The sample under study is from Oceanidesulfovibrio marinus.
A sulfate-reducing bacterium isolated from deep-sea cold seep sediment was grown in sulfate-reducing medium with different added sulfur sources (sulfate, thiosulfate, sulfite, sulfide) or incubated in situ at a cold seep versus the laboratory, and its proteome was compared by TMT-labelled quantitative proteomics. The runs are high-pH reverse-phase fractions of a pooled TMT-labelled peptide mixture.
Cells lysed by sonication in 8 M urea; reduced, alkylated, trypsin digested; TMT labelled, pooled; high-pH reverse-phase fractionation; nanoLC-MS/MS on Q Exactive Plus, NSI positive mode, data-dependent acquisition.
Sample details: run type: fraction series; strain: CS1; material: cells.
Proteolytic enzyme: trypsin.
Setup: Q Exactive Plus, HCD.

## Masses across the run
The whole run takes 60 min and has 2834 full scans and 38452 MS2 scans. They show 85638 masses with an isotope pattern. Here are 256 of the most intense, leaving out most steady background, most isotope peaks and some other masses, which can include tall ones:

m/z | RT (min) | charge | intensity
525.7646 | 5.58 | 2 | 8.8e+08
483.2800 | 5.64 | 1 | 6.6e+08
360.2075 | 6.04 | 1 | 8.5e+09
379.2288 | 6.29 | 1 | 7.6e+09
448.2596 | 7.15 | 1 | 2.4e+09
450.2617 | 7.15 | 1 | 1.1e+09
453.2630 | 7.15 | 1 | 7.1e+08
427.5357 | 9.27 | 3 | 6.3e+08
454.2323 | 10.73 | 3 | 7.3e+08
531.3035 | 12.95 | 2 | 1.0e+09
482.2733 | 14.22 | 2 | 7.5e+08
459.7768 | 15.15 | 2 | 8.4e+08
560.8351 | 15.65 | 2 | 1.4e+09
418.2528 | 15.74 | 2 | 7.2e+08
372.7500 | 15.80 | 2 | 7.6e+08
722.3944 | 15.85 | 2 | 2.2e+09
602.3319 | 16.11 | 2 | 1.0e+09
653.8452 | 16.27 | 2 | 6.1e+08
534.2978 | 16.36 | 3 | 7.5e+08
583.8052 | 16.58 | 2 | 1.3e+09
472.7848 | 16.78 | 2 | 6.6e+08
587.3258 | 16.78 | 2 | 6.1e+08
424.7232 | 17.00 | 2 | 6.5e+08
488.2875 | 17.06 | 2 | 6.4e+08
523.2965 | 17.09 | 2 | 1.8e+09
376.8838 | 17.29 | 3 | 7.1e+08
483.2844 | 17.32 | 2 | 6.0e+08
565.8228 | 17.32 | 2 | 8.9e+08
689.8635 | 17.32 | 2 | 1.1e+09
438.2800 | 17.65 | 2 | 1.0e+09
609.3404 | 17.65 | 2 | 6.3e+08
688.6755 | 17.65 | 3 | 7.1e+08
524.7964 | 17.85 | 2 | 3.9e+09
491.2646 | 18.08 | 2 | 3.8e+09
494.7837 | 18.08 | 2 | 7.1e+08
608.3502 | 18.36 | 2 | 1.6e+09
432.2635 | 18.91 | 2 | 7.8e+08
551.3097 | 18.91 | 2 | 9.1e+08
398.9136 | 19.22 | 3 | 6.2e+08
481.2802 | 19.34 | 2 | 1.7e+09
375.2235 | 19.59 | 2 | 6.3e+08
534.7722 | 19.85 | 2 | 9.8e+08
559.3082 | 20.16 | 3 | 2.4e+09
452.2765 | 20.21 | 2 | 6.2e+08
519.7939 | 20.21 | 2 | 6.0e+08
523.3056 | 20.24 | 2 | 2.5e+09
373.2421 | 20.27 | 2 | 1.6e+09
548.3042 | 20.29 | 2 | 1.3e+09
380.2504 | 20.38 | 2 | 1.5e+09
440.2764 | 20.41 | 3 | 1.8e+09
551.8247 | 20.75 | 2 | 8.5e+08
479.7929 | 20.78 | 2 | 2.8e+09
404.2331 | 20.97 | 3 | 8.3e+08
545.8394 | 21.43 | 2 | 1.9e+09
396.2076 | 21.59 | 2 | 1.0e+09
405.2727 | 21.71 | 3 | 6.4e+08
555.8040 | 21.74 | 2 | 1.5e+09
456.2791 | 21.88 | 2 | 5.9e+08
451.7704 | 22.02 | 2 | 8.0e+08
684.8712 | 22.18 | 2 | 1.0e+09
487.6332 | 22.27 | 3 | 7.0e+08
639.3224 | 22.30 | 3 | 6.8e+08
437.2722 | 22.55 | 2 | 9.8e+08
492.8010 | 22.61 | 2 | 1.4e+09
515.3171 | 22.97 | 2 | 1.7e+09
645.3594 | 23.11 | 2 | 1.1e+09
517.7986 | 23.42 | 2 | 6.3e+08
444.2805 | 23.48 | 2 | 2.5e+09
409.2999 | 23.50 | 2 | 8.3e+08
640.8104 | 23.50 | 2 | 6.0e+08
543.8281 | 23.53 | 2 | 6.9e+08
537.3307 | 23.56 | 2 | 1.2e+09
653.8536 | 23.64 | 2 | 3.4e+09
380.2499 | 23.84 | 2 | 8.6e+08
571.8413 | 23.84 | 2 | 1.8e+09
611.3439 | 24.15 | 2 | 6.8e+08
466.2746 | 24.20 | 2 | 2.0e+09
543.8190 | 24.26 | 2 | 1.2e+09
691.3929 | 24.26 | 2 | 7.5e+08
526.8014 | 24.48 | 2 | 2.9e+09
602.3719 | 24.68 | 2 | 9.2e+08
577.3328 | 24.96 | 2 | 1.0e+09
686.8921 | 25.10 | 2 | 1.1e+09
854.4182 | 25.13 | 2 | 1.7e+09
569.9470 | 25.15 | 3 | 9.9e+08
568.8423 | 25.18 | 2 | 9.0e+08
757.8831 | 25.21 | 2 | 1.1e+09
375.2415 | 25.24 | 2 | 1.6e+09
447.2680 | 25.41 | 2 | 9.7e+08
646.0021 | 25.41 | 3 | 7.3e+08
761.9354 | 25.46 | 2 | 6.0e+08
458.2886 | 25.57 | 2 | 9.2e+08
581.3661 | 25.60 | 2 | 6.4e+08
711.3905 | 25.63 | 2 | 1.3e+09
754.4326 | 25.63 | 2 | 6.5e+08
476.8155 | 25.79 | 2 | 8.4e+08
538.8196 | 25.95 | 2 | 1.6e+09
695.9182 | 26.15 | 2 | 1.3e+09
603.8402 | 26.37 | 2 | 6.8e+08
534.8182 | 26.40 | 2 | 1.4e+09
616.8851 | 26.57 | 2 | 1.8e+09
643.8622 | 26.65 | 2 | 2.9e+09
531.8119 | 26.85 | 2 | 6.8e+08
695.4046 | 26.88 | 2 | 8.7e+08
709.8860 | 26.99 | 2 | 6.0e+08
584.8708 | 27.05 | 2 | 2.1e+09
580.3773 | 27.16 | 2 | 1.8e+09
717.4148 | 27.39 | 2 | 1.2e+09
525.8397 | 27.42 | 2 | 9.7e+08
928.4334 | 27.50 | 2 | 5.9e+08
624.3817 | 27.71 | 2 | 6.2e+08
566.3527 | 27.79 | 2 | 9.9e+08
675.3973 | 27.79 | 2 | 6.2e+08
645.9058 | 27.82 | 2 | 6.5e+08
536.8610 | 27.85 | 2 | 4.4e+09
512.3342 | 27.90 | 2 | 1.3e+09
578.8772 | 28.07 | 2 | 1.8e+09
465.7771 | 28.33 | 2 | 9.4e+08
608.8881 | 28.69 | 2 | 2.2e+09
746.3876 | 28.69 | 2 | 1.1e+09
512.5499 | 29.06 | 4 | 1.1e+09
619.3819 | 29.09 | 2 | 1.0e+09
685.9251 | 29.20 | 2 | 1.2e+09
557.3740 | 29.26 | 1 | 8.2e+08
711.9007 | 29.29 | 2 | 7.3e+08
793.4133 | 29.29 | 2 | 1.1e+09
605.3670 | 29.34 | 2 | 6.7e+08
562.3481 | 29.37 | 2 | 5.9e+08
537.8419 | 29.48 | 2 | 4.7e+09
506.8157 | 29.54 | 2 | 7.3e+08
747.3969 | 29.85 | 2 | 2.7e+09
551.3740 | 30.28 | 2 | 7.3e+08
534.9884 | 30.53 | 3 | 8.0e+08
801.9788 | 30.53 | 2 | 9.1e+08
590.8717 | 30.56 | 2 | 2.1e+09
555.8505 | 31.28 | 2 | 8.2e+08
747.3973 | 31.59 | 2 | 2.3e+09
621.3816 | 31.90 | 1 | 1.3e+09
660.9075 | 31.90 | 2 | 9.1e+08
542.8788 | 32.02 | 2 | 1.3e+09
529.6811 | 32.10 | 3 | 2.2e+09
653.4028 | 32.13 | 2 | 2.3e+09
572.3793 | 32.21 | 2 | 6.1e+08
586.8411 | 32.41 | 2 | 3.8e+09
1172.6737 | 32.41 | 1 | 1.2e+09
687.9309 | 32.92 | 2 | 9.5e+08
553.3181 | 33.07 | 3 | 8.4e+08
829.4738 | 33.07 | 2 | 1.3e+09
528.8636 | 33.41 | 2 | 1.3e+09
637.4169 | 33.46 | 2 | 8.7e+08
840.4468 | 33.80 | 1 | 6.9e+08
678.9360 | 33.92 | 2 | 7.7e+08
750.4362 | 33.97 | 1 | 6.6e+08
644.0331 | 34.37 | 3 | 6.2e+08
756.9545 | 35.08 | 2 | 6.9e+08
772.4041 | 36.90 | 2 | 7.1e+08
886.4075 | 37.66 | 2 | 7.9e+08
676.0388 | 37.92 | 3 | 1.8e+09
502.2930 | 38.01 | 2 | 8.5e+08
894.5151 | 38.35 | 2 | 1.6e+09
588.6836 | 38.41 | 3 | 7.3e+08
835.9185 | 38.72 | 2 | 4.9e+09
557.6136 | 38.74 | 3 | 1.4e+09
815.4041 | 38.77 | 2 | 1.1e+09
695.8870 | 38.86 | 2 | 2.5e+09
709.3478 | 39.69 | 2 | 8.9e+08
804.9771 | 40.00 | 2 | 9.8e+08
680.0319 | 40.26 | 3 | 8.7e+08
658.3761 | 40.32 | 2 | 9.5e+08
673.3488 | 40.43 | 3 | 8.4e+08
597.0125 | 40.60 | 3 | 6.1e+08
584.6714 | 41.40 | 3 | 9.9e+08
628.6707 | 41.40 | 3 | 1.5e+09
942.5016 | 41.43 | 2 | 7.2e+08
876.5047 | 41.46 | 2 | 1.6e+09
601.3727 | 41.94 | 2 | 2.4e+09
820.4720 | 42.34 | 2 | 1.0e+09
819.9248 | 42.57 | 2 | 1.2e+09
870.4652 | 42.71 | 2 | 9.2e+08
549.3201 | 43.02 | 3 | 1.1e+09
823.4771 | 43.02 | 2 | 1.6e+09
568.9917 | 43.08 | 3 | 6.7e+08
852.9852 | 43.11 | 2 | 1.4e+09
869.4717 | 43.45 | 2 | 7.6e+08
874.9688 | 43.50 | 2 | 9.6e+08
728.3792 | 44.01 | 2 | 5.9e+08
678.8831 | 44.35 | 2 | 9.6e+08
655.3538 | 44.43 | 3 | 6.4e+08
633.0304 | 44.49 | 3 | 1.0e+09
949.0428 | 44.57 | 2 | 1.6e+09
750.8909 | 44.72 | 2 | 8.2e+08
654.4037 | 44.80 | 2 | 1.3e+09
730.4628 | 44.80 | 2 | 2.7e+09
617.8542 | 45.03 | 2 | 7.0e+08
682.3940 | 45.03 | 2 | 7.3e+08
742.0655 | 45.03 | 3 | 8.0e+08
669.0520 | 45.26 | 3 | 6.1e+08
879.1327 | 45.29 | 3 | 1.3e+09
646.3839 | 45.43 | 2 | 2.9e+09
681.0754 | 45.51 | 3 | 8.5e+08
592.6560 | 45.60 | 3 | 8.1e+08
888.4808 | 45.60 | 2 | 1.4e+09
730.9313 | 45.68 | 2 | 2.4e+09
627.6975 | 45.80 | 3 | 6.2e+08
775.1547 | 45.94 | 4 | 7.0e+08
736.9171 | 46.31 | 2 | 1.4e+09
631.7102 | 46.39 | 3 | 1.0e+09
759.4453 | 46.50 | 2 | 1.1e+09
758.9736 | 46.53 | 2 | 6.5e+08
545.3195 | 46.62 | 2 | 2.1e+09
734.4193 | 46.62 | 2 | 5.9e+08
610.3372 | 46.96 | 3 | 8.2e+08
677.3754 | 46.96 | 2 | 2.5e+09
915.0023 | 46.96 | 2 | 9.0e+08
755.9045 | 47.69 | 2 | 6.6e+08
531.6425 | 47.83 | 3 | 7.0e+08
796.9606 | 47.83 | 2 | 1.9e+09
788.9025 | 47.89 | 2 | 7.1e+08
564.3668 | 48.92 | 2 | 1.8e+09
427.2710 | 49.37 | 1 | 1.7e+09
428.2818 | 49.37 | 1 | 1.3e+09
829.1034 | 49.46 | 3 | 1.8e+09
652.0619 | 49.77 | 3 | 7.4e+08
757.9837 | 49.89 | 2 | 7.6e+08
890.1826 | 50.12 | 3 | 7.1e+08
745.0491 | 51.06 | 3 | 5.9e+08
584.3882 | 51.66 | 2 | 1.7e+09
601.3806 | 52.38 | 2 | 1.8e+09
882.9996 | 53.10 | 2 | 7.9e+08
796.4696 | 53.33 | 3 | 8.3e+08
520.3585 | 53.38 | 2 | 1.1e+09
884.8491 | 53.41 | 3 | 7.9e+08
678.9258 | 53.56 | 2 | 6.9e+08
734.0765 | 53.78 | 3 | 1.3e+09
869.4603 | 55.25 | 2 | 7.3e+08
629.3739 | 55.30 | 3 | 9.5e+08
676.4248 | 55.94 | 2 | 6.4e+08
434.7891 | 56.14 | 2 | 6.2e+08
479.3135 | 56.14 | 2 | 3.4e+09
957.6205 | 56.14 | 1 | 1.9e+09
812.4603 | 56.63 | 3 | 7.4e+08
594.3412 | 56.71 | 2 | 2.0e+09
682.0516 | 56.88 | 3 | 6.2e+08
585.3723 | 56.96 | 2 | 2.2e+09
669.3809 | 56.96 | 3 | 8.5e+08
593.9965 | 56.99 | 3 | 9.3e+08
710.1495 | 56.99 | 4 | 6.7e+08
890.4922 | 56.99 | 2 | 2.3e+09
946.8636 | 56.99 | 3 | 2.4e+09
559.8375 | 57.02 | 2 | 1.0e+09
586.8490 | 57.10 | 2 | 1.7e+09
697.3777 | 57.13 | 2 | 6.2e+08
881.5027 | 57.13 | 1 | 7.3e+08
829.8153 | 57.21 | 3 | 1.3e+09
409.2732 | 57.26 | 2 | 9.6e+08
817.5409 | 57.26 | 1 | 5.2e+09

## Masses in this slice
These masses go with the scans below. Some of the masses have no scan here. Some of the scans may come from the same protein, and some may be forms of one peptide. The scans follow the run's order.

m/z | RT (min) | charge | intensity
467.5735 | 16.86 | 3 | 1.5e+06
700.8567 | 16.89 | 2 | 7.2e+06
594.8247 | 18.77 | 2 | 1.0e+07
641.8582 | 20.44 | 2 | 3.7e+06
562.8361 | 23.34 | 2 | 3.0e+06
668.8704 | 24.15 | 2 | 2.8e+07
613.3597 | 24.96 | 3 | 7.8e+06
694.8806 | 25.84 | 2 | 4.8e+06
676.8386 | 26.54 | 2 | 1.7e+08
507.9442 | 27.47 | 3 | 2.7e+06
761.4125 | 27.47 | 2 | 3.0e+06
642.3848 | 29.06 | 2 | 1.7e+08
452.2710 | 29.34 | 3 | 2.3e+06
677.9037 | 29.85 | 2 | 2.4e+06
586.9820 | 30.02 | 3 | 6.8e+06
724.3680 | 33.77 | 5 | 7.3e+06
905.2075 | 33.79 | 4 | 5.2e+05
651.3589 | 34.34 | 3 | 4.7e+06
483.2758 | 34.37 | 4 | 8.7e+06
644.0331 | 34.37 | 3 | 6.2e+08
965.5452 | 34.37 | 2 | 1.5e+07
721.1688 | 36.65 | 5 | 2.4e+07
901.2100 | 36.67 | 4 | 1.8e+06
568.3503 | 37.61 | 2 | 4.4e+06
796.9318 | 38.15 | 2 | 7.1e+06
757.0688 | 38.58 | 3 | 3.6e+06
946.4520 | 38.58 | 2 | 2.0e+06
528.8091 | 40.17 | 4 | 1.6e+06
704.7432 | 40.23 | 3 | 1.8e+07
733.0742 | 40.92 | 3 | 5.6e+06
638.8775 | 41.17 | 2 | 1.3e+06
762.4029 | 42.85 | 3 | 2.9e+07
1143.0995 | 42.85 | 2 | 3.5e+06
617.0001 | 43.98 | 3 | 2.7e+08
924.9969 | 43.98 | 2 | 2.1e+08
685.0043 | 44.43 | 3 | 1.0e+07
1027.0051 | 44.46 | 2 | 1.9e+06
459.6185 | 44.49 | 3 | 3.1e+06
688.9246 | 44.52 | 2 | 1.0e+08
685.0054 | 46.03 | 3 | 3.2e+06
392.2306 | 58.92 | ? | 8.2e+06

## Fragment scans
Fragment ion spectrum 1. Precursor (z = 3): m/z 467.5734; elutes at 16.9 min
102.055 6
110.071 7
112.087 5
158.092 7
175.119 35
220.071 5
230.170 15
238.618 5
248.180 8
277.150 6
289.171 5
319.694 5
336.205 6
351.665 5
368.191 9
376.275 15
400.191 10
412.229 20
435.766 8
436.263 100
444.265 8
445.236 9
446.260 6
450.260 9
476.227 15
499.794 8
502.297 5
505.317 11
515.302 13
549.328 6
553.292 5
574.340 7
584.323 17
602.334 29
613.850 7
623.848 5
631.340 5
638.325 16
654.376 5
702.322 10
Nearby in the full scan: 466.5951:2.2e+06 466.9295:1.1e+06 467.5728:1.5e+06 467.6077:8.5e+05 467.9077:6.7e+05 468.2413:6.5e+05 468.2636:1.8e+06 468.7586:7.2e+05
ID: [TMT6plex]-VDASPPEPGM[Oxidation]R
Conf.: 98%
Fragment matches:
175.119 → y1
476.227 → y4
238.618 → y4 2+
702.322 → y6
351.665 → y6 2+
400.191 → y7 2+
444.265 → b2
515.302 → b3
602.334 → b4
158.092 → y1-NH3
412.229 → y4-CH4SO
638.325 → y6-CH4SO
368.191 → y7-CH4SO 2+
584.323 → b4-H2O
574.340 → a4
102.055 → imm. E
112.087 → imm. R-NH3
230.170 → intact tag

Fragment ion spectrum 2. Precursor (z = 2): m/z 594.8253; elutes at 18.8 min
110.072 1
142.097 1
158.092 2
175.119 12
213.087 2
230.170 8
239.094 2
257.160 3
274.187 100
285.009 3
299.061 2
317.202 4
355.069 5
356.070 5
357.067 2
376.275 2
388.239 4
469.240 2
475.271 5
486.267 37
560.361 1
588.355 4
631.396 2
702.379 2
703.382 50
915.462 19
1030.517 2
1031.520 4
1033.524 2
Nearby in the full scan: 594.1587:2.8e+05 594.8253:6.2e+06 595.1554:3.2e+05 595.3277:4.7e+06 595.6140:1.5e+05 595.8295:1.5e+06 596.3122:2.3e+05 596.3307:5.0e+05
ID: [TMT6plex]-SASIDPDVR
Conf.: 99%
Fragment matches:
175.119 → y1
274.187 → y2
486.267 → y4
317.202 → b1
388.239 → b2
475.271 → b3
588.355 → b4
703.382 → b5
915.462 → b7
158.092 → y1-NH3
257.160 → y2-NH3
469.240 → y4-NH3
560.361 → a4
213.087 → internal DP
230.170 → intact tag

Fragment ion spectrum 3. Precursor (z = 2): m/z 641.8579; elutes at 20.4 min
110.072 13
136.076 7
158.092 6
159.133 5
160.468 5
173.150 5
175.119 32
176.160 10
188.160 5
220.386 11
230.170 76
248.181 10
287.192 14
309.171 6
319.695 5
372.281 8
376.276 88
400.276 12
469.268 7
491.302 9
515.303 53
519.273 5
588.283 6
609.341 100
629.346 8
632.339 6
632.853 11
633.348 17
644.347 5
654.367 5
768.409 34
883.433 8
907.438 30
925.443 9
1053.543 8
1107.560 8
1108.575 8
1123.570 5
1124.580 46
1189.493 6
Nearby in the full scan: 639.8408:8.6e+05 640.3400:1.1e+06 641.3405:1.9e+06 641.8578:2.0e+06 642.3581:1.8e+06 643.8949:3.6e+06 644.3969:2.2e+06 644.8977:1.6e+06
ID: [TMT6plex]-GIDNYDK[TMT6plex]
Conf.: 99%
Fragment matches:
376.276 → y1
491.302 → y2
654.367 → y3
768.409 → y4
883.433 → y5
287.192 → b1
400.276 → b2
515.303 → b3
629.346 → b4
907.438 → b6
372.281 → a2
632.853 → precursor-H2O 2+
633.348 → precursor-NH3 2+
136.076 → imm. Y
230.170 → intact tag

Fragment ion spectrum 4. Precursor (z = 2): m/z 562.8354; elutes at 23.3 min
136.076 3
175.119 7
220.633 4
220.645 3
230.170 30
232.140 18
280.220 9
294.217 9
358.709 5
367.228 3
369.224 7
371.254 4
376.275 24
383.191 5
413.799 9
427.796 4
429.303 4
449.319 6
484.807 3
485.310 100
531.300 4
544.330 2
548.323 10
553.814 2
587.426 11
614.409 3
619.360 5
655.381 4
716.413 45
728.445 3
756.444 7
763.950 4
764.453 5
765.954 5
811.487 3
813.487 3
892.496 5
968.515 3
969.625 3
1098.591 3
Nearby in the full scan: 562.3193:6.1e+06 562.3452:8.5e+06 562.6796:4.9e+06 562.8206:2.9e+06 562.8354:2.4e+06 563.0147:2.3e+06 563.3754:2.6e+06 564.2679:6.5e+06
ID: no confident match

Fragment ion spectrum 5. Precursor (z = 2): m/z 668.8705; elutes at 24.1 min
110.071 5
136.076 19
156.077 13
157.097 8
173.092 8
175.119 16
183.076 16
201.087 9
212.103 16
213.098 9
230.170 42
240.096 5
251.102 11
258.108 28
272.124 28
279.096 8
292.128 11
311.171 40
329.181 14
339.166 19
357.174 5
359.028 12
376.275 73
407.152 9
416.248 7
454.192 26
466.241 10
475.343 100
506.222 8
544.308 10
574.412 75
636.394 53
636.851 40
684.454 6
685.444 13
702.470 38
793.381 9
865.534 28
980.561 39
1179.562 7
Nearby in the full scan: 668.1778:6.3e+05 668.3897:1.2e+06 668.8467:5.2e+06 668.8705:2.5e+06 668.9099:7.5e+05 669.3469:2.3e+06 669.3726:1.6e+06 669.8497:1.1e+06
ID: EAGVDYQVVK[TMT6plex]
Conf.: 99%
Fragment matches:
376.275 → y1
475.343 → y2
574.412 → y3
702.470 → y4
865.534 → y5
980.561 → y6
201.087 → b2
258.108 → b3
357.174 → b4
685.444 → y4-NH3
183.076 → b2-H2O
240.096 → b3-H2O
339.166 → b4-H2O
454.192 → b5-H2O
173.092 → a2
329.181 → a4
157.097 → internal GV
251.102 → internal DY-CO
272.124 → internal GVD
279.096 → internal DY
292.128 → internal YQ
407.152 → internal DYQ
506.222 → internal VDYQ
136.076 → imm. Y
230.170 → intact tag

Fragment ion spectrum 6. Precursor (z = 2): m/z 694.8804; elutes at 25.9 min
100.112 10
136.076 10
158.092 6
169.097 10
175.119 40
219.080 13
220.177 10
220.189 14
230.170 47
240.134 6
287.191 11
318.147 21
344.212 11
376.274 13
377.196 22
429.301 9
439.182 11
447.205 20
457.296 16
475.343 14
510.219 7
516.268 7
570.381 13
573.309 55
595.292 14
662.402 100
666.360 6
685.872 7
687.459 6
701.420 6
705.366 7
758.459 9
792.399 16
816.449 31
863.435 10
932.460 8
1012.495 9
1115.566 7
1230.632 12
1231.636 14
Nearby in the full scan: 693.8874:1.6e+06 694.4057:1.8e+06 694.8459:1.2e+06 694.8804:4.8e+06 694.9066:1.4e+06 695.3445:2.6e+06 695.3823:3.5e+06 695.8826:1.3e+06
ID: [TMT6plex]-GGIIMDGGGQVR
Conf.: 99%
Fragment matches:
175.119 → y1
573.309 → y6
932.460 → y9
287.191 → b1
344.212 → b2
457.296 → b3
570.381 → b4
701.420 → b5
816.449 → b6
1115.566 → b10
158.092 → y1-NH3
429.301 → a3
685.872 → precursor-H2O 2+
230.170 → intact tag

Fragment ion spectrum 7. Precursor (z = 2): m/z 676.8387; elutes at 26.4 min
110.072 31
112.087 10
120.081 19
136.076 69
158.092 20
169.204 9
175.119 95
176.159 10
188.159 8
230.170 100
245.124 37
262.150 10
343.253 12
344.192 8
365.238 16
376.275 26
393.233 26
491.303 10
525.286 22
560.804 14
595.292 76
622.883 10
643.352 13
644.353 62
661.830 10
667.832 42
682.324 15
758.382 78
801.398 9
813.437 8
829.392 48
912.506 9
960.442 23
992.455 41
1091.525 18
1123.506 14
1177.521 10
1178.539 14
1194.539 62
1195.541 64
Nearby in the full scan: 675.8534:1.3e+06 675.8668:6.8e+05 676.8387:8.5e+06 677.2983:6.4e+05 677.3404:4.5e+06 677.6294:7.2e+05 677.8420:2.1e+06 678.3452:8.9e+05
ID: [TMT6plex]-YSDSFYVSR
Conf.: 99%
Fragment matches:
175.119 → y1
262.150 → y2
758.382 → y6
960.442 → y8
393.233 → b1
595.292 → b3
682.324 → b4
829.392 → b5
992.455 → b6
1091.525 → b7
158.092 → y1-NH3
245.124 → y2-NH3
344.192 → y3-NH3
365.238 → a1
801.398 → a5
667.832 → precursor-H2O 2+
112.087 → imm. R-NH3
120.081 → imm. F
136.076 → imm. Y
230.170 → intact tag

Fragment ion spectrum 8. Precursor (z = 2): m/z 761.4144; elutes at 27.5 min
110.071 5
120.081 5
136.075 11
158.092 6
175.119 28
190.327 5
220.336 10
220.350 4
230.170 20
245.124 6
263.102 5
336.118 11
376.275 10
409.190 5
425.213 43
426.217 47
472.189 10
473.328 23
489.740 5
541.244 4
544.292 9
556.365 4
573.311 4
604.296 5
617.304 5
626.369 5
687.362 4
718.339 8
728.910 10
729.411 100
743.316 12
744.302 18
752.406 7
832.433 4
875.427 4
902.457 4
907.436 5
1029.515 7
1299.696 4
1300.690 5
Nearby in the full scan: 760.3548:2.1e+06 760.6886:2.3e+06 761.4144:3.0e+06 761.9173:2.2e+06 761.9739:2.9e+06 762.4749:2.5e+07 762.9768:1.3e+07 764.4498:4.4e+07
ID: [TMT6plex]-GAADNMLM[Oxidation]PK[TMT6plex]
Conf.: 85%
Competing matches: [TMT6plex]-GAADNM[Oxidation]LMPK[TMT6plex] [5%]
Fragment matches under the best match:
376.275 → y1
473.328 → y2
544.292 → b4
902.457 → b7
556.365 → y3-CH4SO
729.411 → precursor-CH4SO 2+
752.406 → precursor-H2O 2+
230.170 → intact tag

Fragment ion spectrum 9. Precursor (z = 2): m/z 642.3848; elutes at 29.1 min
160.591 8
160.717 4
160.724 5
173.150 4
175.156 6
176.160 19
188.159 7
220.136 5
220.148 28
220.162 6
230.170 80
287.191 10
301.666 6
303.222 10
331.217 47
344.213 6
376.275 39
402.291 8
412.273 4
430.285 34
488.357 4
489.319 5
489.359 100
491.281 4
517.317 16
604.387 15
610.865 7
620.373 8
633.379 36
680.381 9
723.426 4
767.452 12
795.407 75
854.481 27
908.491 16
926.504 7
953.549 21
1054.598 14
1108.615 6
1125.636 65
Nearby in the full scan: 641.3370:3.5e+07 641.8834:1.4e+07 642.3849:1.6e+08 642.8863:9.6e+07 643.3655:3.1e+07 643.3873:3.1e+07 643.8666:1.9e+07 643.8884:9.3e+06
ID: [TMT6plex]-TVSYDLK[TMT6plex]
Conf.: 99%
Fragment matches:
376.275 → y1
489.359 → y2
604.387 → y3
767.452 → y4
854.481 → y5
953.549 → y6
331.217 → b1
430.285 → b2
517.317 → b3
680.381 → b4
795.407 → b5
908.491 → b6
412.273 → b2-H2O
303.222 → a1
402.291 → a2
489.319 → a3
633.379 → precursor-H2O 2+
230.170 → intact tag

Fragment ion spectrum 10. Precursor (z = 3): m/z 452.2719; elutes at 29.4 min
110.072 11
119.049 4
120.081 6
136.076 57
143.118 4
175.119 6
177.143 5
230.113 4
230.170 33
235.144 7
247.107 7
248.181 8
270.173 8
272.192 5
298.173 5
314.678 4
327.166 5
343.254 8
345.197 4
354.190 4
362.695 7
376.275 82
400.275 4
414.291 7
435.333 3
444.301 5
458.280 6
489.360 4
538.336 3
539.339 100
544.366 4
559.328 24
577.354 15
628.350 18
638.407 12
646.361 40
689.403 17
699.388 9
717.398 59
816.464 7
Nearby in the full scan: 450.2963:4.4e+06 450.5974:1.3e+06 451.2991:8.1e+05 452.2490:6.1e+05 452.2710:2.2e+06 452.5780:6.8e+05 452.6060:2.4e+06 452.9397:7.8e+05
ID: [TMT6plex]-LTDSAVYK[TMT6plex]
Conf.: 99%
Fragment matches:
376.275 → y1
539.339 → y2
270.173 → y2 2+
638.407 → y3
343.254 → b1
444.301 → b2
559.328 → b3
646.361 → b4
717.398 → b5
816.464 → b6
628.350 → b4-H2O
699.388 → b5-H2O
689.403 → a5
136.076 → imm. Y
230.170 → intact tag

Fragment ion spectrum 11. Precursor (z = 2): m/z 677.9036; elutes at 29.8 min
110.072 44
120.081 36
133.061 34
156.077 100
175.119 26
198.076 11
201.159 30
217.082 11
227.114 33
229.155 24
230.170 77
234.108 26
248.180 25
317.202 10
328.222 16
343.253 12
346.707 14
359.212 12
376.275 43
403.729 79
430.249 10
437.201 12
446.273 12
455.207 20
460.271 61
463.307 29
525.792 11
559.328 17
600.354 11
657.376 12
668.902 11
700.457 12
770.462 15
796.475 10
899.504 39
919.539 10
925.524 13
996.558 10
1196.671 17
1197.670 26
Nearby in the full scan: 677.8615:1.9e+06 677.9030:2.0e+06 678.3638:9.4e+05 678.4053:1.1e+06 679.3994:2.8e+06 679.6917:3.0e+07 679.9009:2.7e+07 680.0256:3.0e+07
The same neutral mass as scan 10, in a different charge state and at about the same time. Shared peaks include that scan's b1, b3 and y1.
ID: [TMT6plex]-LTDSAVYK[TMT6plex]
Conf.: 90%
Fragment matches:
376.275 → y1
796.475 → y5
343.253 → b1
559.328 → b3
346.707 → y4-NH3 2+
668.902 → precursor-H2O 2+
230.170 → intact tag

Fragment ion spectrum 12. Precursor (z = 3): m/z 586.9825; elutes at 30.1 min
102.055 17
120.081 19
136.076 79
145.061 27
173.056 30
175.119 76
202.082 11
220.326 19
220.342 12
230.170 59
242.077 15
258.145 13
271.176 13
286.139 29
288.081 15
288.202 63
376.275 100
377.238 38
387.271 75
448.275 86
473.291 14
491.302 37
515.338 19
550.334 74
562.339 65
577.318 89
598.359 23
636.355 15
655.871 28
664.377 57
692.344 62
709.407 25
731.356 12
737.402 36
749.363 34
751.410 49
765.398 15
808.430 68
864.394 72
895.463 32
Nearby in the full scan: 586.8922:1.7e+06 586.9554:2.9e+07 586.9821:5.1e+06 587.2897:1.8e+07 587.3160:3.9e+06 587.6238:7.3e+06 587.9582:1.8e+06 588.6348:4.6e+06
ID: DGLYDK[TMT6plex]EFADK[TMT6plex]
Conf.: 99%
Fragment matches:
376.275 → y1
491.302 → y2
562.339 → y3
709.407 → y4
598.359 → y6 2+
655.871 → y7 2+
737.402 → y8 2+
173.056 → b2
286.139 → b3
473.291 → y2-H2O
145.061 → a2
258.145 → a3
636.355 → internal YDK[TMT6plex]
765.398 → internal YDK[TMT6plex]E
102.055 → imm. E
120.081 → imm. F
136.076 → imm. Y
230.170 → intact tag

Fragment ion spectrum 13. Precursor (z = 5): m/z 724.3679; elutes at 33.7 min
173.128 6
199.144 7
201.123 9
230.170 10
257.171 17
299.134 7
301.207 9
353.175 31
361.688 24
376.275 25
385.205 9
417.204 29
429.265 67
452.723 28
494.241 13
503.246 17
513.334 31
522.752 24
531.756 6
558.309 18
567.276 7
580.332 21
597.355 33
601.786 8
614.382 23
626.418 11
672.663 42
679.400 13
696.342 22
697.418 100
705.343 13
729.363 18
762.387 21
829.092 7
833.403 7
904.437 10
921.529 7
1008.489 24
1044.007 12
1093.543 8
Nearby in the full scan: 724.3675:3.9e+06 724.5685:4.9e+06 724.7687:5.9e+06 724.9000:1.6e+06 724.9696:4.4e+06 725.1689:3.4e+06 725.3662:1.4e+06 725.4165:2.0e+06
ID: [TMT6plex]-AEQM[Oxidation]QATGASIVVAPC[Carbamidomethyl]HNC[Carbamidomethyl]HGGLEDIIHK[TMT6plex]
Conf.: 90%
Fragment matches:
376.275 → y1
513.334 → y2
257.171 → y2 2+
626.418 → y3
1008.489 → y15 2+
672.663 → y15 3+
1044.007 → y16 2+
696.342 → y16 3+
1093.543 → y17 2+
729.363 → y17 3+
762.387 → y18 3+
829.092 → y20 3+
301.207 → b1
558.309 → b3
705.343 → b4
833.403 → b5
904.437 → b6
230.170 → intact tag

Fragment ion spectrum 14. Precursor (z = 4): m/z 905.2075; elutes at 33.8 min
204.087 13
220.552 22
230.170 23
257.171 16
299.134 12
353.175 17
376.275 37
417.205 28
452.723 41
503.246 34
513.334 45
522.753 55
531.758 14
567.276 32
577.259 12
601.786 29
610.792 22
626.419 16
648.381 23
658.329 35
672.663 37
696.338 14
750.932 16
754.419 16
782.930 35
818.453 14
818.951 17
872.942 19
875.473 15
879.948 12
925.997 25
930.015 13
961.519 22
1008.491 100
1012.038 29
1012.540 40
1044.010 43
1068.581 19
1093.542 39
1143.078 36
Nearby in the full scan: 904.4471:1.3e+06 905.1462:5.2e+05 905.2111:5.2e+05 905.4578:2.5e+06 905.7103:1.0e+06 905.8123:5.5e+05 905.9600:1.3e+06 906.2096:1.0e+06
Same neutral mass as scan 13, at another charge and at about the same time. The peaks in common include scan 13's y2, y2 2+, y3, y15 2+, y15 3+, y16 2+, y16 3+ and y17 2+.
ID: [TMT6plex]-AEQM[Oxidation]QATGASIVVAPC[Carbamidomethyl]HNC[Carbamidomethyl]HGGLEDIIHK[TMT6plex]
Conf.: 90%
Fragment matches:
376.275 → y1
513.334 → y2
257.171 → y2 2+
626.419 → y3
879.948 → y13 2+
1008.491 → y15 2+
672.663 → y15 3+
1044.010 → y16 2+
696.338 → y16 3+
1093.542 → y17 2+
1143.078 → y18 2+
230.170 → intact tag

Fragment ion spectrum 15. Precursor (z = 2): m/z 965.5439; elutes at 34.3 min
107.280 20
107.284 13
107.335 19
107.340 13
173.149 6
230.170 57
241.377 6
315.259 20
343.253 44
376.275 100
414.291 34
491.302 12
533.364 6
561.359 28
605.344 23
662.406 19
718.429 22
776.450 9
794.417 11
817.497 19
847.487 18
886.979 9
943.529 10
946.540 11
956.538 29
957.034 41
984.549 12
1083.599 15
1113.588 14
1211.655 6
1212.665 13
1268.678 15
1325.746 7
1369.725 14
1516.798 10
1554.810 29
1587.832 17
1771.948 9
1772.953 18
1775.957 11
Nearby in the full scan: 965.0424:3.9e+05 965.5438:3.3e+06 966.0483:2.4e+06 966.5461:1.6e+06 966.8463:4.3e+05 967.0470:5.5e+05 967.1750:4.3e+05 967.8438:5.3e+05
ID: [TMT6plex]-IAFTGGAHEVLNDK[TMT6plex]
Conf.: 99%
Fragment matches:
376.275 → y1
491.302 → y2
605.344 → y3
718.429 → y4
817.497 → y5
946.540 → y6
1083.599 → y7
1211.655 → y9
1268.678 → y10
1369.725 → y11
1516.798 → y12
1587.832 → y13
794.417 → y13 2+
343.253 → b1
414.291 → b2
561.359 → b3
662.406 → b4
776.450 → b6
847.487 → b7
984.549 → b8
1113.588 → b9
1212.665 → b10
1325.746 → b11
1554.810 → b13
315.259 → a1
533.364 → a3
956.538 → precursor-H2O 2+
957.034 → precursor-NH3 2+
230.170 → intact tag

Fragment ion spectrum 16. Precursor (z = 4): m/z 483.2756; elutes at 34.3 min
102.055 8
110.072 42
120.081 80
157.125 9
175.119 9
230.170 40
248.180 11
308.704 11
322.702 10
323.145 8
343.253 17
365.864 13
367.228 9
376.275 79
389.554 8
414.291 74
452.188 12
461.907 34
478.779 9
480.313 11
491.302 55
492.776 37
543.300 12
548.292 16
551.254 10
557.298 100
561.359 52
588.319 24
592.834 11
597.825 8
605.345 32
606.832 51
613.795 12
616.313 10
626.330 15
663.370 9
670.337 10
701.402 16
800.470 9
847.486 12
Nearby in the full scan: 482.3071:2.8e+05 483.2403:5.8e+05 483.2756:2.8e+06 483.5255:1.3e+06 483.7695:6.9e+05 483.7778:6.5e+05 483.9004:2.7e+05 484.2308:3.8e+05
Same neutral mass as scan 15, in a different charge state and at about the same time. Recurring here: that scan's b1, b2, b3, b7, y1, y2 and y3.
ID: [TMT6plex]-IAFTGGAHEVLNDK[TMT6plex]
Conf.: 99%
Fragment matches:
376.275 → y1
491.302 → y2
605.345 → y3
343.253 → b1
414.291 → b2
561.359 → b3
847.486 → b7
492.776 → b8 2+
557.298 → b9 2+
606.832 → b10 2+
663.370 → b11 2+
588.319 → y3-NH3
701.402 → y4-NH3
800.470 → y5-NH3
626.330 → y10-NH3 2+
548.292 → b9-H2O 2+
597.825 → b10-H2O 2+
323.145 → internal GGAH
102.055 → imm. E
110.072 → imm. H
120.081 → imm. F
230.170 → intact tag

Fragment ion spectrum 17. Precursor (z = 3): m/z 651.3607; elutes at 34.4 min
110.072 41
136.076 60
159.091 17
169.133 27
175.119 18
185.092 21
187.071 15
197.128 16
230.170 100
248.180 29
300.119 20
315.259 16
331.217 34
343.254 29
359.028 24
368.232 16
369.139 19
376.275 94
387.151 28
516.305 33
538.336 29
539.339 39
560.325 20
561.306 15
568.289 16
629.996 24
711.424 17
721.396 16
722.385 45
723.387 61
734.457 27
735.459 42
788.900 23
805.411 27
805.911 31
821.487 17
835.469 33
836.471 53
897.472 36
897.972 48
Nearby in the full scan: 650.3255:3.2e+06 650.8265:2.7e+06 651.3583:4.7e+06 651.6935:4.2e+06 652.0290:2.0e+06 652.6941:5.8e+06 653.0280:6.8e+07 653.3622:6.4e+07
ID: no peptide assigned

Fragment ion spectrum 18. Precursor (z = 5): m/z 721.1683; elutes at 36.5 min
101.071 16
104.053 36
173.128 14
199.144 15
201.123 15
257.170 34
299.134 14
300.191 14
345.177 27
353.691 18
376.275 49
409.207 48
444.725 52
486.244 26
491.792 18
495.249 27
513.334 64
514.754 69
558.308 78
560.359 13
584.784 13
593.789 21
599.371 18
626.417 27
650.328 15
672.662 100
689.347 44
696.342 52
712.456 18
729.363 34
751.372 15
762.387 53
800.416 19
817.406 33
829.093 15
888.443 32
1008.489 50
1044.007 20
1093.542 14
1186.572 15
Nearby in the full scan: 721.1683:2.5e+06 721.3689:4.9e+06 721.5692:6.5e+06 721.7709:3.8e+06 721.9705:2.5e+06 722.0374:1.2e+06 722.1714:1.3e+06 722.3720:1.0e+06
Relative to scan 14, the neutral mass is about 16.00 Da lighter. The peaks in common include scan 14's y2, y2 2+, y3, y15 2+, y15 3+, y16 2+, y16 3+ and y17 2+.
ID: [TMT6plex]-AEQMQATGASIVVAPC[Carbamidomethyl]HNC[Carbamidomethyl]HGGLEDIIHK[TMT6plex]
Conf.: 90%
Fragment matches:
376.275 → y1
513.334 → y2
257.170 → y2 2+
626.417 → y3
1008.489 → y15 2+
672.662 → y15 3+
1044.007 → y16 2+
696.342 → y16 3+
1093.542 → y17 2+
729.363 → y17 3+
762.387 → y18 3+
829.093 → y20 3+
558.308 → b3
689.347 → b4
817.406 → b5
888.443 → b6
1186.572 → b10-H2O
173.128 → internal SI-CO
199.144 → internal VV
201.123 → internal SI
300.191 → internal SIV
101.071 → imm. Q
104.053 → imm. M

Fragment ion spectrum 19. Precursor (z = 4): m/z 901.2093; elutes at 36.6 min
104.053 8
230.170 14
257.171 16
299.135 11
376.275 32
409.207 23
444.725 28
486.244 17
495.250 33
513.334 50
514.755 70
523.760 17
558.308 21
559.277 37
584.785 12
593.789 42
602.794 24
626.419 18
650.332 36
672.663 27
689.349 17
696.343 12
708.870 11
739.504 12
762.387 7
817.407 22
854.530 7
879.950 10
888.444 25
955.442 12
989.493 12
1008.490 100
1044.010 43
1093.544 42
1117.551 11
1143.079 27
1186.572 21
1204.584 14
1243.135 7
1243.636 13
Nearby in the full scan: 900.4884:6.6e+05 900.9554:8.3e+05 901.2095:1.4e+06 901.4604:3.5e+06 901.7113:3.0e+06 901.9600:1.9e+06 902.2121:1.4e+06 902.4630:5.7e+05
Same neutral mass as scan 18, in a different charge state and at about the same time. The peaks in common include that scan's y2 2+, y3, y15 2+, y15 3+, y16 2+, y16 3+, y17 2+ and y18 3+.
ID: [TMT6plex]-AEQMQATGASIVVAPC[Carbamidomethyl]HNC[Carbamidomethyl]HGGLEDIIHK[TMT6plex]
Conf.: 99%
Fragment matches:
376.275 → y1
513.334 → y2
257.171 → y2 2+
626.419 → y3
739.504 → y4
854.530 → y5
879.950 → y13 2+
1008.490 → y15 2+
672.663 → y15 3+
1044.010 → y16 2+
696.343 → y16 3+
1093.544 → y17 2+
1143.079 → y18 2+
762.387 → y18 3+
1243.135 → y20 2+
558.308 → b3
689.349 → b4
817.407 → b5
888.444 → b6
989.493 → b7
1117.551 → b9
1204.584 → b10
1186.572 → b10-H2O
104.053 → imm. M
230.170 → intact tag
1243.636 → y20 2+ isotope

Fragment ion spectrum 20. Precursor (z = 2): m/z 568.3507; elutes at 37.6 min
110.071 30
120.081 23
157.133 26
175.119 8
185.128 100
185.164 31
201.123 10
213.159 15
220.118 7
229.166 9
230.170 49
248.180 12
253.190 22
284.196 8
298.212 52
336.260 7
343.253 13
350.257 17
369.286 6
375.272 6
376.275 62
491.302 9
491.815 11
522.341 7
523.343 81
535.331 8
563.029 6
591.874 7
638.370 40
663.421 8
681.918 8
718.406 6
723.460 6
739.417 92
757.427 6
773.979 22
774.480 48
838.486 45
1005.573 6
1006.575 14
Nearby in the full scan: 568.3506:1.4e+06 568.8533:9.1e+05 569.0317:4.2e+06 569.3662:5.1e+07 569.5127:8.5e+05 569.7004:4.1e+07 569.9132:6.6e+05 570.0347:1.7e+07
ID: IAIVTDFK[TMT6plex]
Conf.: 99%
Fragment matches:
376.275 → y1
523.343 → y2
638.370 → y3
739.417 → y4
838.486 → y5
185.128 → b2
298.212 → b3
1005.573 → y7-NH3
157.133 → a2
185.164 → internal IV-CO
201.123 → internal VT
213.159 → internal IV
284.196 → internal AIV
120.081 → imm. F
230.170 → intact tag

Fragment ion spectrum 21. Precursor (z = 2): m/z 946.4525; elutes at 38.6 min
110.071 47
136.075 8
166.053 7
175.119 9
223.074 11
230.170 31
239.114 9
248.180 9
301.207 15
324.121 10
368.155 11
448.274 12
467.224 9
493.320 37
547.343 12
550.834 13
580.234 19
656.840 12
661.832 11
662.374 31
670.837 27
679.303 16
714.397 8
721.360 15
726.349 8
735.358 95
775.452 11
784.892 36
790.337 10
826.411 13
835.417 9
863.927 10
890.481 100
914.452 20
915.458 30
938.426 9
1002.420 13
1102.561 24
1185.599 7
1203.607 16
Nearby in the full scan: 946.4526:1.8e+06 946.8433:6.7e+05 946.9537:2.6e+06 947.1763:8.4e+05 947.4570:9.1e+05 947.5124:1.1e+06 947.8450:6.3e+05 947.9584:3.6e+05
ID: unidentified

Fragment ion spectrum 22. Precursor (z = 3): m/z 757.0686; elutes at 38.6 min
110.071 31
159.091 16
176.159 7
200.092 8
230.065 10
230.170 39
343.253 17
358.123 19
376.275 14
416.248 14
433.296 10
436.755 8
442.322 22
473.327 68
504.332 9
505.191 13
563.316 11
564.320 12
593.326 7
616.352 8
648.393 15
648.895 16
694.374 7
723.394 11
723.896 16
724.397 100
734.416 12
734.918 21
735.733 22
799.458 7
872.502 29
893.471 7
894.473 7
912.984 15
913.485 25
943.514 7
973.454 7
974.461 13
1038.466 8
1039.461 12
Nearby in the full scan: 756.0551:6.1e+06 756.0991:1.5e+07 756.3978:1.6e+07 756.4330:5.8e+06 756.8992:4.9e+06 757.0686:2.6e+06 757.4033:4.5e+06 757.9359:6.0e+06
ID: [TMT6plex]-M[Oxidation]PENILWMHPEAAQK[TMT6plex]
Conf.: 85%
Fragment matches:
376.275 → y1
504.332 → y2
872.502 → y6
436.755 → y6 2+
943.514 → b6
735.733 → precursor-CH4SO 3+
110.071 → imm. H
159.091 → imm. W
230.170 → intact tag

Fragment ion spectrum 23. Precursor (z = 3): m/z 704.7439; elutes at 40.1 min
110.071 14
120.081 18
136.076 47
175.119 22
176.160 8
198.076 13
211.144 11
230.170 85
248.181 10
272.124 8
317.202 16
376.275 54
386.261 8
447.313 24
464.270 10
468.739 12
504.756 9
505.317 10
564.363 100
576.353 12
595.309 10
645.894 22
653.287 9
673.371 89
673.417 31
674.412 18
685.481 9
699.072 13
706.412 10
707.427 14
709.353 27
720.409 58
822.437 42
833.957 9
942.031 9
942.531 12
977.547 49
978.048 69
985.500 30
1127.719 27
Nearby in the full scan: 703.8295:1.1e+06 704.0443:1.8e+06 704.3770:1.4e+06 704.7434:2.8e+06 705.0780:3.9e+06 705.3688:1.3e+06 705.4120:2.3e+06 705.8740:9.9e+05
ID: [TMT6plex]-SFMNLYPK[TMT6plex]PEAK[TMT6plex]
Conf.: 99%
Fragment matches:
376.275 → y1
447.313 → y2
576.353 → y3
1127.719 → y6
564.363 → y6 2+
645.894 → y7 2+
317.202 → b1
464.270 → b2
595.309 → b3
709.353 → b4
822.437 → b5
985.500 → b6
720.409 → b8 2+
699.072 → precursor-NH3 3+
120.081 → imm. F
136.076 → imm. Y
230.170 → intact tag

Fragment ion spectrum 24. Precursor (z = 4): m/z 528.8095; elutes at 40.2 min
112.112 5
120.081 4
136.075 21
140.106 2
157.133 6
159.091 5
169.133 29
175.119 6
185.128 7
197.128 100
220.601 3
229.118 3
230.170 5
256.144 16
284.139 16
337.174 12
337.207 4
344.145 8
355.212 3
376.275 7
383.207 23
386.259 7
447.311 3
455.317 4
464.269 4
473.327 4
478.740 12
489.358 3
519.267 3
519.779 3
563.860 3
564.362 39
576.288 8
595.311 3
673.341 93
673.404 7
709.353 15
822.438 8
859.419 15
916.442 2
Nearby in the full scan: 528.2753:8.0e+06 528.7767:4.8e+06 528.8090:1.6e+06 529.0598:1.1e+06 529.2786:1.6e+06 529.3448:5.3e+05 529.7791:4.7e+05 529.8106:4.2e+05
Same neutral mass as scan 23, in a different charge state and at about the same time. Shared peaks include scan 23's b2, b3, b4, b5, y1, y2 and y6 2+.
ID: [TMT6plex]-SFMNLYPK[TMT6plex]PEAK[TMT6plex]
Conf.: 99%
Fragment matches:
376.275 → y1
447.311 → y2
673.404 → y4
337.207 → y4 2+
564.362 → y6 2+
464.269 → b2
595.311 → b3
709.353 → b4
822.438 → b5
120.081 → imm. F
136.075 → imm. Y
230.170 → intact tag

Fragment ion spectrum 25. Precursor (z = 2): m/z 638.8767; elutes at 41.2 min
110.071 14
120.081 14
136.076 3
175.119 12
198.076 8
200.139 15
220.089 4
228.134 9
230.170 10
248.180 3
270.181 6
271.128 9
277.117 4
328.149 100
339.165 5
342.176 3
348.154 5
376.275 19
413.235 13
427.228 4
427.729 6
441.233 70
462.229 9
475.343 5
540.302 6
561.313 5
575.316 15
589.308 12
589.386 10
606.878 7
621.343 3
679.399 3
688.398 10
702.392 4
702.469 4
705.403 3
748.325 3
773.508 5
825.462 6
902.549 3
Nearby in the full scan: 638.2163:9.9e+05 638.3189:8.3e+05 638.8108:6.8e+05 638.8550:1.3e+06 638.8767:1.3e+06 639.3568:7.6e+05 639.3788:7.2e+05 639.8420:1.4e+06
ID: NIFEAINVK[TMT6plex]
Conf.: 99%
Fragment matches:
376.275 → y1
475.343 → y2
589.386 → y3
702.469 → y4
773.508 → y5
902.549 → y6
228.134 → b2
200.139 → a2
120.081 → imm. F
230.170 → intact tag

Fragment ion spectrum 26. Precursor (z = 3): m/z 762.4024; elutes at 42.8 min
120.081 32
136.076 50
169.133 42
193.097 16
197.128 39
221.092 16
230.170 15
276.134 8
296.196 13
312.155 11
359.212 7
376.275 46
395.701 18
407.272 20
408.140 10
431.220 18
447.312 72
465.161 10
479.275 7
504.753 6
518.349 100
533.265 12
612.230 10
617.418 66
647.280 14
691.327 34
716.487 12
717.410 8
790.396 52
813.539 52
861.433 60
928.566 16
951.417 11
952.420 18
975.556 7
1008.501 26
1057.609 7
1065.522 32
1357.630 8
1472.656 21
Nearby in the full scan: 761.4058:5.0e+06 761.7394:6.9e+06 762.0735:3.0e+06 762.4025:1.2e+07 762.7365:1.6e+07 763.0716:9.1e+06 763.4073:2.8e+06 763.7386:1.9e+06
ID: [TMT6plex]-ETC[Carbamidomethyl]AVAFGYEDPVVAAK[TMT6plex]
Conf.: 99%
Fragment matches:
376.275 → y1
447.312 → y2
518.349 → y3
617.418 → y4
716.487 → y5
813.539 → y6
407.272 → y6 2+
928.566 → y7
1057.609 → y8
359.212 → b1
691.327 → b4
790.396 → b5
861.433 → b6
1008.501 → b7
1065.522 → b8
1357.630 → b10
1472.656 → b11
169.133 → internal PV-CO
193.097 → internal GY-CO
197.128 → internal PV
221.092 → internal GY
276.134 → internal AFG
296.196 → internal PVV
312.155 → internal DPV
408.140 → internal YED
465.161 → internal GYED
120.081 → imm. F
136.076 → imm. Y
230.170 → intact tag

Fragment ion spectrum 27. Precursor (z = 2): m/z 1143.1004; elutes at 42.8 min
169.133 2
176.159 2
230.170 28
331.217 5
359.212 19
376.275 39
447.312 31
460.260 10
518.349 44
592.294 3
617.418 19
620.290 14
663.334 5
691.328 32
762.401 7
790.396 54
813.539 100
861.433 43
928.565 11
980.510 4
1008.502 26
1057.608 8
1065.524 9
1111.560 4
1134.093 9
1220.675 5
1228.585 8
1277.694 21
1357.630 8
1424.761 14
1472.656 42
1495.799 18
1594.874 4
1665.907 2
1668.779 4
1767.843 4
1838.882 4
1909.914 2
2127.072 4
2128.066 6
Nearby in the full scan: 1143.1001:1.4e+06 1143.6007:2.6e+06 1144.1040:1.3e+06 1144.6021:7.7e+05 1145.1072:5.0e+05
The same neutral mass as scan 26, at another charge and at about the same time. Recurring here: that scan's b11, y1, y2, y3, y4, y6, y7 and y8.
ID: [TMT6plex]-ETC[Carbamidomethyl]AVAFGYEDPVVAAK[TMT6plex]
Conf.: 99%
Fragment matches:
376.275 → y1
447.312 → y2
518.349 → y3
617.418 → y4
813.539 → y6
928.565 → y7
1057.608 → y8
1220.675 → y9
1277.694 → y10
1424.761 → y11
1495.799 → y12
1594.874 → y13
1665.907 → y14
359.212 → b1
460.260 → b2
620.290 → b3
691.328 → b4
790.396 → b5
861.433 → b6
1008.502 → b7
1065.524 → b8
1228.585 → b9
1357.630 → b10
1472.656 → b11
1668.779 → b13
1767.843 → b14
1838.882 → b15
1909.914 → b16
331.217 → a1
592.294 → a3
663.334 → a4
762.401 → a5
980.510 → a7
1134.093 → precursor-H2O 2+
230.170 → intact tag

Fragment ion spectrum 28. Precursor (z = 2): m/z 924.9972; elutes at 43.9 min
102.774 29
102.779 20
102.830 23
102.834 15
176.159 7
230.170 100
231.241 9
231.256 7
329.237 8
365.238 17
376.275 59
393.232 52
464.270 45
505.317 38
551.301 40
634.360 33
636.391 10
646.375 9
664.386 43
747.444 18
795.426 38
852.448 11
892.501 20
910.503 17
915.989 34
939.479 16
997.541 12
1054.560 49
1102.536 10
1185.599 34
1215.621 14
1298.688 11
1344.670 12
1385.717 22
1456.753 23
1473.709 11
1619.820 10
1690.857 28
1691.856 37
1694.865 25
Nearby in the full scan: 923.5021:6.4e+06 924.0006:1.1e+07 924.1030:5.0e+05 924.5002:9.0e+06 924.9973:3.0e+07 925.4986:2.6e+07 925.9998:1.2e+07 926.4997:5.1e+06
ID: [TMT6plex]-YASLMGSYIEEK[TMT6plex]
Conf.: 99%
Fragment matches:
376.275 → y1
505.317 → y2
634.360 → y3
747.444 → y4
910.503 → y5
997.541 → y6
1054.560 → y7
1185.599 → y8
1298.688 → y9
1385.717 → y10
1456.753 → y11
393.232 → b1
464.270 → b2
551.301 → b3
664.386 → b4
795.426 → b5
852.448 → b6
939.479 → b7
1102.536 → b8
1215.621 → b9
1344.670 → b10
1473.709 → b11
892.501 → y5-H2O
646.375 → b4-H2O
365.238 → a1
636.391 → a4
915.989 → precursor-H2O 2+
230.170 → intact tag

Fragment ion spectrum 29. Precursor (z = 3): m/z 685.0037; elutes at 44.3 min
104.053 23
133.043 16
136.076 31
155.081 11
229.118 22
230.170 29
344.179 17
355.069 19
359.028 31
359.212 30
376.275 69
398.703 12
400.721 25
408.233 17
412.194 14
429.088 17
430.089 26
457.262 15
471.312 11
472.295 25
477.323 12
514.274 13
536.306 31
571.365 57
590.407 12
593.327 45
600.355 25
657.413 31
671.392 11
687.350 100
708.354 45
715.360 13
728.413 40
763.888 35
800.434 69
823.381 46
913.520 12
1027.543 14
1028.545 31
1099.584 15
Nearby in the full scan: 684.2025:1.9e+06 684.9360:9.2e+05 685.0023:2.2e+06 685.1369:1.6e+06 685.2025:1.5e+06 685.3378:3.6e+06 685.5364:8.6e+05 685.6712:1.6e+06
ID: [TMT6plex]-EVNDLLDAMDN[Deamidated]GC[Carbamidomethyl]K[TMT6plex]
Conf.: 99%
Fragment matches:
376.275 → y1
536.306 → y2
593.327 → y3
708.354 → y4
823.381 → y5
412.194 → y5 2+
359.212 → b1
687.350 → b4
800.434 → b5
913.520 → b6
1028.545 → b7
1099.584 → b8
229.118 → internal DL
104.053 → imm. M
133.043 → imm. C(cam)
230.170 → intact tag

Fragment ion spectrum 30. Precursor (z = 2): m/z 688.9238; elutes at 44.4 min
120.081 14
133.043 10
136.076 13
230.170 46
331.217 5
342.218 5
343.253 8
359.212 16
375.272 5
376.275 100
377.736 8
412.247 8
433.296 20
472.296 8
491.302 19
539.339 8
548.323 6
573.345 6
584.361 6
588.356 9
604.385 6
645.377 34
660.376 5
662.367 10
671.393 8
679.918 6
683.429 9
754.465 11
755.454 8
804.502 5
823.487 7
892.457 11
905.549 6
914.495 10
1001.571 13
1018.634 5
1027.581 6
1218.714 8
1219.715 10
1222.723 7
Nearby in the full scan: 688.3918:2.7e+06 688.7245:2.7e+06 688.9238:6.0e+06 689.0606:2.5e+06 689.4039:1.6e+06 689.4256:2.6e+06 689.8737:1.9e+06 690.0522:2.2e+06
ID: [TMT6plex]-ELTSLLDK[TMT6plex]
Conf.: 99%
Fragment matches:
376.275 → y1
491.302 → y2
604.385 → y3
804.502 → y5
905.549 → y6
1018.634 → y7
359.212 → b1
472.296 → b2
573.345 → b3
660.376 → b4
1001.571 → b7
755.454 → b5-H2O
331.217 → a1
679.918 → precursor-H2O 2+
230.170 → intact tag

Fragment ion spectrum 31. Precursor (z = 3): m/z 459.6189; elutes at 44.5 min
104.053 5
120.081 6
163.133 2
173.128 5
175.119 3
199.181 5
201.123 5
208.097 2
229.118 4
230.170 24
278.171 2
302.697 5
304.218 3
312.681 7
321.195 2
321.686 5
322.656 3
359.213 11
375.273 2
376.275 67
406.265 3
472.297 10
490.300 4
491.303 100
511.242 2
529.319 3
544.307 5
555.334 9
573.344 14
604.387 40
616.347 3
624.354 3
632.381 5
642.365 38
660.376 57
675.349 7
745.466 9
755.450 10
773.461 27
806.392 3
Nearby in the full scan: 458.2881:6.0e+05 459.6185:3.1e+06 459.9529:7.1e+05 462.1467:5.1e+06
The same neutral mass as scan 30, in a different charge state and at about the same time. Recurring here: scan 30's b1, b2, b3, b4, y1, y2 and y3.
ID: [TMT6plex]-ELTSLLDK[TMT6plex]
Conf.: 99%
Fragment matches:
376.275 → y1
491.303 → y2
604.387 → y3
302.697 → y3 2+
359.213 → b1
472.297 → b2
573.344 → b3
660.376 → b4
773.461 → b5
555.334 → b3-H2O
642.365 → b4-H2O
755.450 → b5-H2O
632.381 → a4
745.466 → a5
173.128 → internal SL-CO
201.123 → internal SL
229.118 → internal LD
230.170 → intact tag

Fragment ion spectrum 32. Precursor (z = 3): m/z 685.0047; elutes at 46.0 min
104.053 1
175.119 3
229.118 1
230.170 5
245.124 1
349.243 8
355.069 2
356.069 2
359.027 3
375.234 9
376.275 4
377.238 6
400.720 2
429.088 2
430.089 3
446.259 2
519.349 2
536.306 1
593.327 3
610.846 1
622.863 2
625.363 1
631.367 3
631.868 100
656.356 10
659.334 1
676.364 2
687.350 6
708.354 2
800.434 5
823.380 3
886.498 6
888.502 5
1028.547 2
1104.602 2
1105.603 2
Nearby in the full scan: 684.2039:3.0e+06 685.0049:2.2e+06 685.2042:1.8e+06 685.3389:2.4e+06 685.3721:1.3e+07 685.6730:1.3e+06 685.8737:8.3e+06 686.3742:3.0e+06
The same precursor as scan 29, but 2 min later. Shared peaks include scan 29's b4, b5, b7, y1, y2, y3, y4 and y5.
ID: [TMT6plex]-EVNDLLDAMDN[Deamidated]GC[Carbamidomethyl]K[TMT6plex]
Conf.: 90%
Fragment matches:
376.275 → y1
536.306 → y2
593.327 → y3
708.354 → y4
823.380 → y5
687.350 → b4
800.434 → b5
1028.547 → b7
104.053 → imm. M
230.170 → intact tag

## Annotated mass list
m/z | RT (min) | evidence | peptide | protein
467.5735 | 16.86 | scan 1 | [TMT6plex]-VDASPPEPGM[Oxidation]R | DUF342 domain-containing protein (A0ABX6NFN3)
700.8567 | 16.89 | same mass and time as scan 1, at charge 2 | [TMT6plex]-VDASPPEPGM[Oxidation]R | DUF342 domain-containing protein (A0ABX6NFN3)
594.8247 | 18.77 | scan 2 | [TMT6plex]-SASIDPDVR | histidine kinase (A0ABX6NA29)
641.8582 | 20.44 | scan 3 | [TMT6plex]-GIDNYDK[TMT6plex] | Thiosulfate reductase (A0ABX6NEI8)
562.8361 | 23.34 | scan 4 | unknown | -
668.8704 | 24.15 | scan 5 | EAGVDYQVVK[TMT6plex] | rplJ
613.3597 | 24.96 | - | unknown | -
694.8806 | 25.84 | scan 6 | [TMT6plex]-GGIIMDGGGQVR | DUF342 domain-containing protein (A0ABX6NFN3)
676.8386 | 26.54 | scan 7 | [TMT6plex]-YSDSFYVSR | Thiosulfate reductase (A0ABX6NEI8)
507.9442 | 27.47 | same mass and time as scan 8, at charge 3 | [TMT6plex]-GAADNMLM[Oxidation]PK[TMT6plex] (site uncertain) | Thiosulfate reductase (A0ABX6NEI8)
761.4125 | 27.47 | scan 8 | [TMT6plex]-GAADNMLM[Oxidation]PK[TMT6plex] (site uncertain) | Thiosulfate reductase (A0ABX6NEI8)
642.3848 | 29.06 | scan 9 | [TMT6plex]-TVSYDLK[TMT6plex] | Thiosulfate reductase (A0ABX6NEI8)
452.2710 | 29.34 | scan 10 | [TMT6plex]-LTDSAVYK[TMT6plex] | Thiosulfate reductase (A0ABX6NEI8)
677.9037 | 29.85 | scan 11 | [TMT6plex]-LTDSAVYK[TMT6plex] | Thiosulfate reductase (A0ABX6NEI8)
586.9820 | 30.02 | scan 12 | DGLYDK[TMT6plex]EFADK[TMT6plex] | Thiosulfate reductase (A0ABX6NEI8)
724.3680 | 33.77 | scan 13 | [TMT6plex]-AEQM[Oxidation]QATGASIVVAPC[Carbamidomethyl]HNC[Carbamidomethyl]HGGLEDIIHK[TMT6plex] | (Fe-S)-binding protein (A0A6P1ZGE9)
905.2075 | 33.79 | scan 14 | [TMT6plex]-AEQM[Oxidation]QATGASIVVAPC[Carbamidomethyl]HNC[Carbamidomethyl]HGGLEDIIHK[TMT6plex] | (Fe-S)-binding protein (A0A6P1ZGE9)
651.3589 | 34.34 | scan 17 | unknown | -
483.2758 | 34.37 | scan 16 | [TMT6plex]-IAFTGGAHEVLNDK[TMT6plex] | rplJ
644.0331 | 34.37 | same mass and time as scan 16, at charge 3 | [TMT6plex]-IAFTGGAHEVLNDK[TMT6plex] | rplJ
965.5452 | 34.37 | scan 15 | [TMT6plex]-IAFTGGAHEVLNDK[TMT6plex] | rplJ
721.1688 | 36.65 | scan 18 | [TMT6plex]-AEQMQATGASIVVAPC[Carbamidomethyl]HNC[Carbamidomethyl]HGGLEDIIHK[TMT6plex] | (Fe-S)-binding protein (A0A6P1ZGE9)
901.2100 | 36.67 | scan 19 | [TMT6plex]-AEQMQATGASIVVAPC[Carbamidomethyl]HNC[Carbamidomethyl]HGGLEDIIHK[TMT6plex] | (Fe-S)-binding protein (A0A6P1ZGE9)
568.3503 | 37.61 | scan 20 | IAIVTDFK[TMT6plex] | rplJ
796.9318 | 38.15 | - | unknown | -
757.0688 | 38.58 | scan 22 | [TMT6plex]-M[Oxidation]PENILWMHPEAAQK[TMT6plex] | Thiosulfate reductase (A0ABX6NEI8)
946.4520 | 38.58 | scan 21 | unknown | -
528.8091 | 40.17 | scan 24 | [TMT6plex]-SFMNLYPK[TMT6plex]PEAK[TMT6plex] | Thiosulfate reductase (A0ABX6NEI8)
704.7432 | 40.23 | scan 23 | [TMT6plex]-SFMNLYPK[TMT6plex]PEAK[TMT6plex] | Thiosulfate reductase (A0ABX6NEI8)
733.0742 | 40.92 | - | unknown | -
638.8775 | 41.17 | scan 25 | NIFEAINVK[TMT6plex] | Thiosulfate reductase (A0ABX6NEI8)
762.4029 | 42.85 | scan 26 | [TMT6plex]-ETC[Carbamidomethyl]AVAFGYEDPVVAAK[TMT6plex] | rplJ
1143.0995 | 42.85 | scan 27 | [TMT6plex]-ETC[Carbamidomethyl]AVAFGYEDPVVAAK[TMT6plex] | rplJ
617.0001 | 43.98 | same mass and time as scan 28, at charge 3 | [TMT6plex]-YASLMGSYIEEK[TMT6plex] | rplJ
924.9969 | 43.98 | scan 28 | [TMT6plex]-YASLMGSYIEEK[TMT6plex] | rplJ
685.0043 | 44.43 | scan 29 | [TMT6plex]-EVNDLLDAMDN[Deamidated]GC[Carbamidomethyl]K[TMT6plex] | Thiosulfate reductase (A0ABX6NEI8)
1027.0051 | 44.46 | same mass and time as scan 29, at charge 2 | [TMT6plex]-EVNDLLDAMDN[Deamidated]GC[Carbamidomethyl]K[TMT6plex] | Thiosulfate reductase (A0ABX6NEI8)
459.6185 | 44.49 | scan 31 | [TMT6plex]-ELTSLLDK[TMT6plex] | DUF342 domain-containing protein (A0ABX6NFN3)
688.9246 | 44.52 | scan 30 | [TMT6plex]-ELTSLLDK[TMT6plex] | DUF342 domain-containing protein (A0ABX6NFN3)
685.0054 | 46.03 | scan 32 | [TMT6plex]-EVNDLLDAMDN[Deamidated]GC[Carbamidomethyl]K[TMT6plex] | Thiosulfate reductase (A0ABX6NEI8)
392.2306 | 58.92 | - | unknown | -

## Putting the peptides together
- Scans 1, 6, 30 and 31: 3 peptides of DUF342 domain-containing protein (E8L03_05490, A0ABX6NFN3). These scans cover residues 64-74, 457-468 and 559-566 of its 671 residues.
- Scans 3, 7, 8, 9, 10, 11, 12, 22, 23, 24, 25, 29 and 32: 10 peptides of Thiosulfate reductase (E8L03_06385, A0ABX6NEI8). These scans cover residues 155-161, 172-194, 234-244, 300-308, 342-353, 522-529, 597-611 and 664-680 of its 699 residues.
- Scans 5, 15, 16, 20, 26, 27 and 28: 5 peptides of Large ribosomal subunit protein uL10 (rplJ, A0ABX6NLF8). These scans cover residues 22-29, 45-54, 60-73, 76-92 and 108-119 of its 173 residues.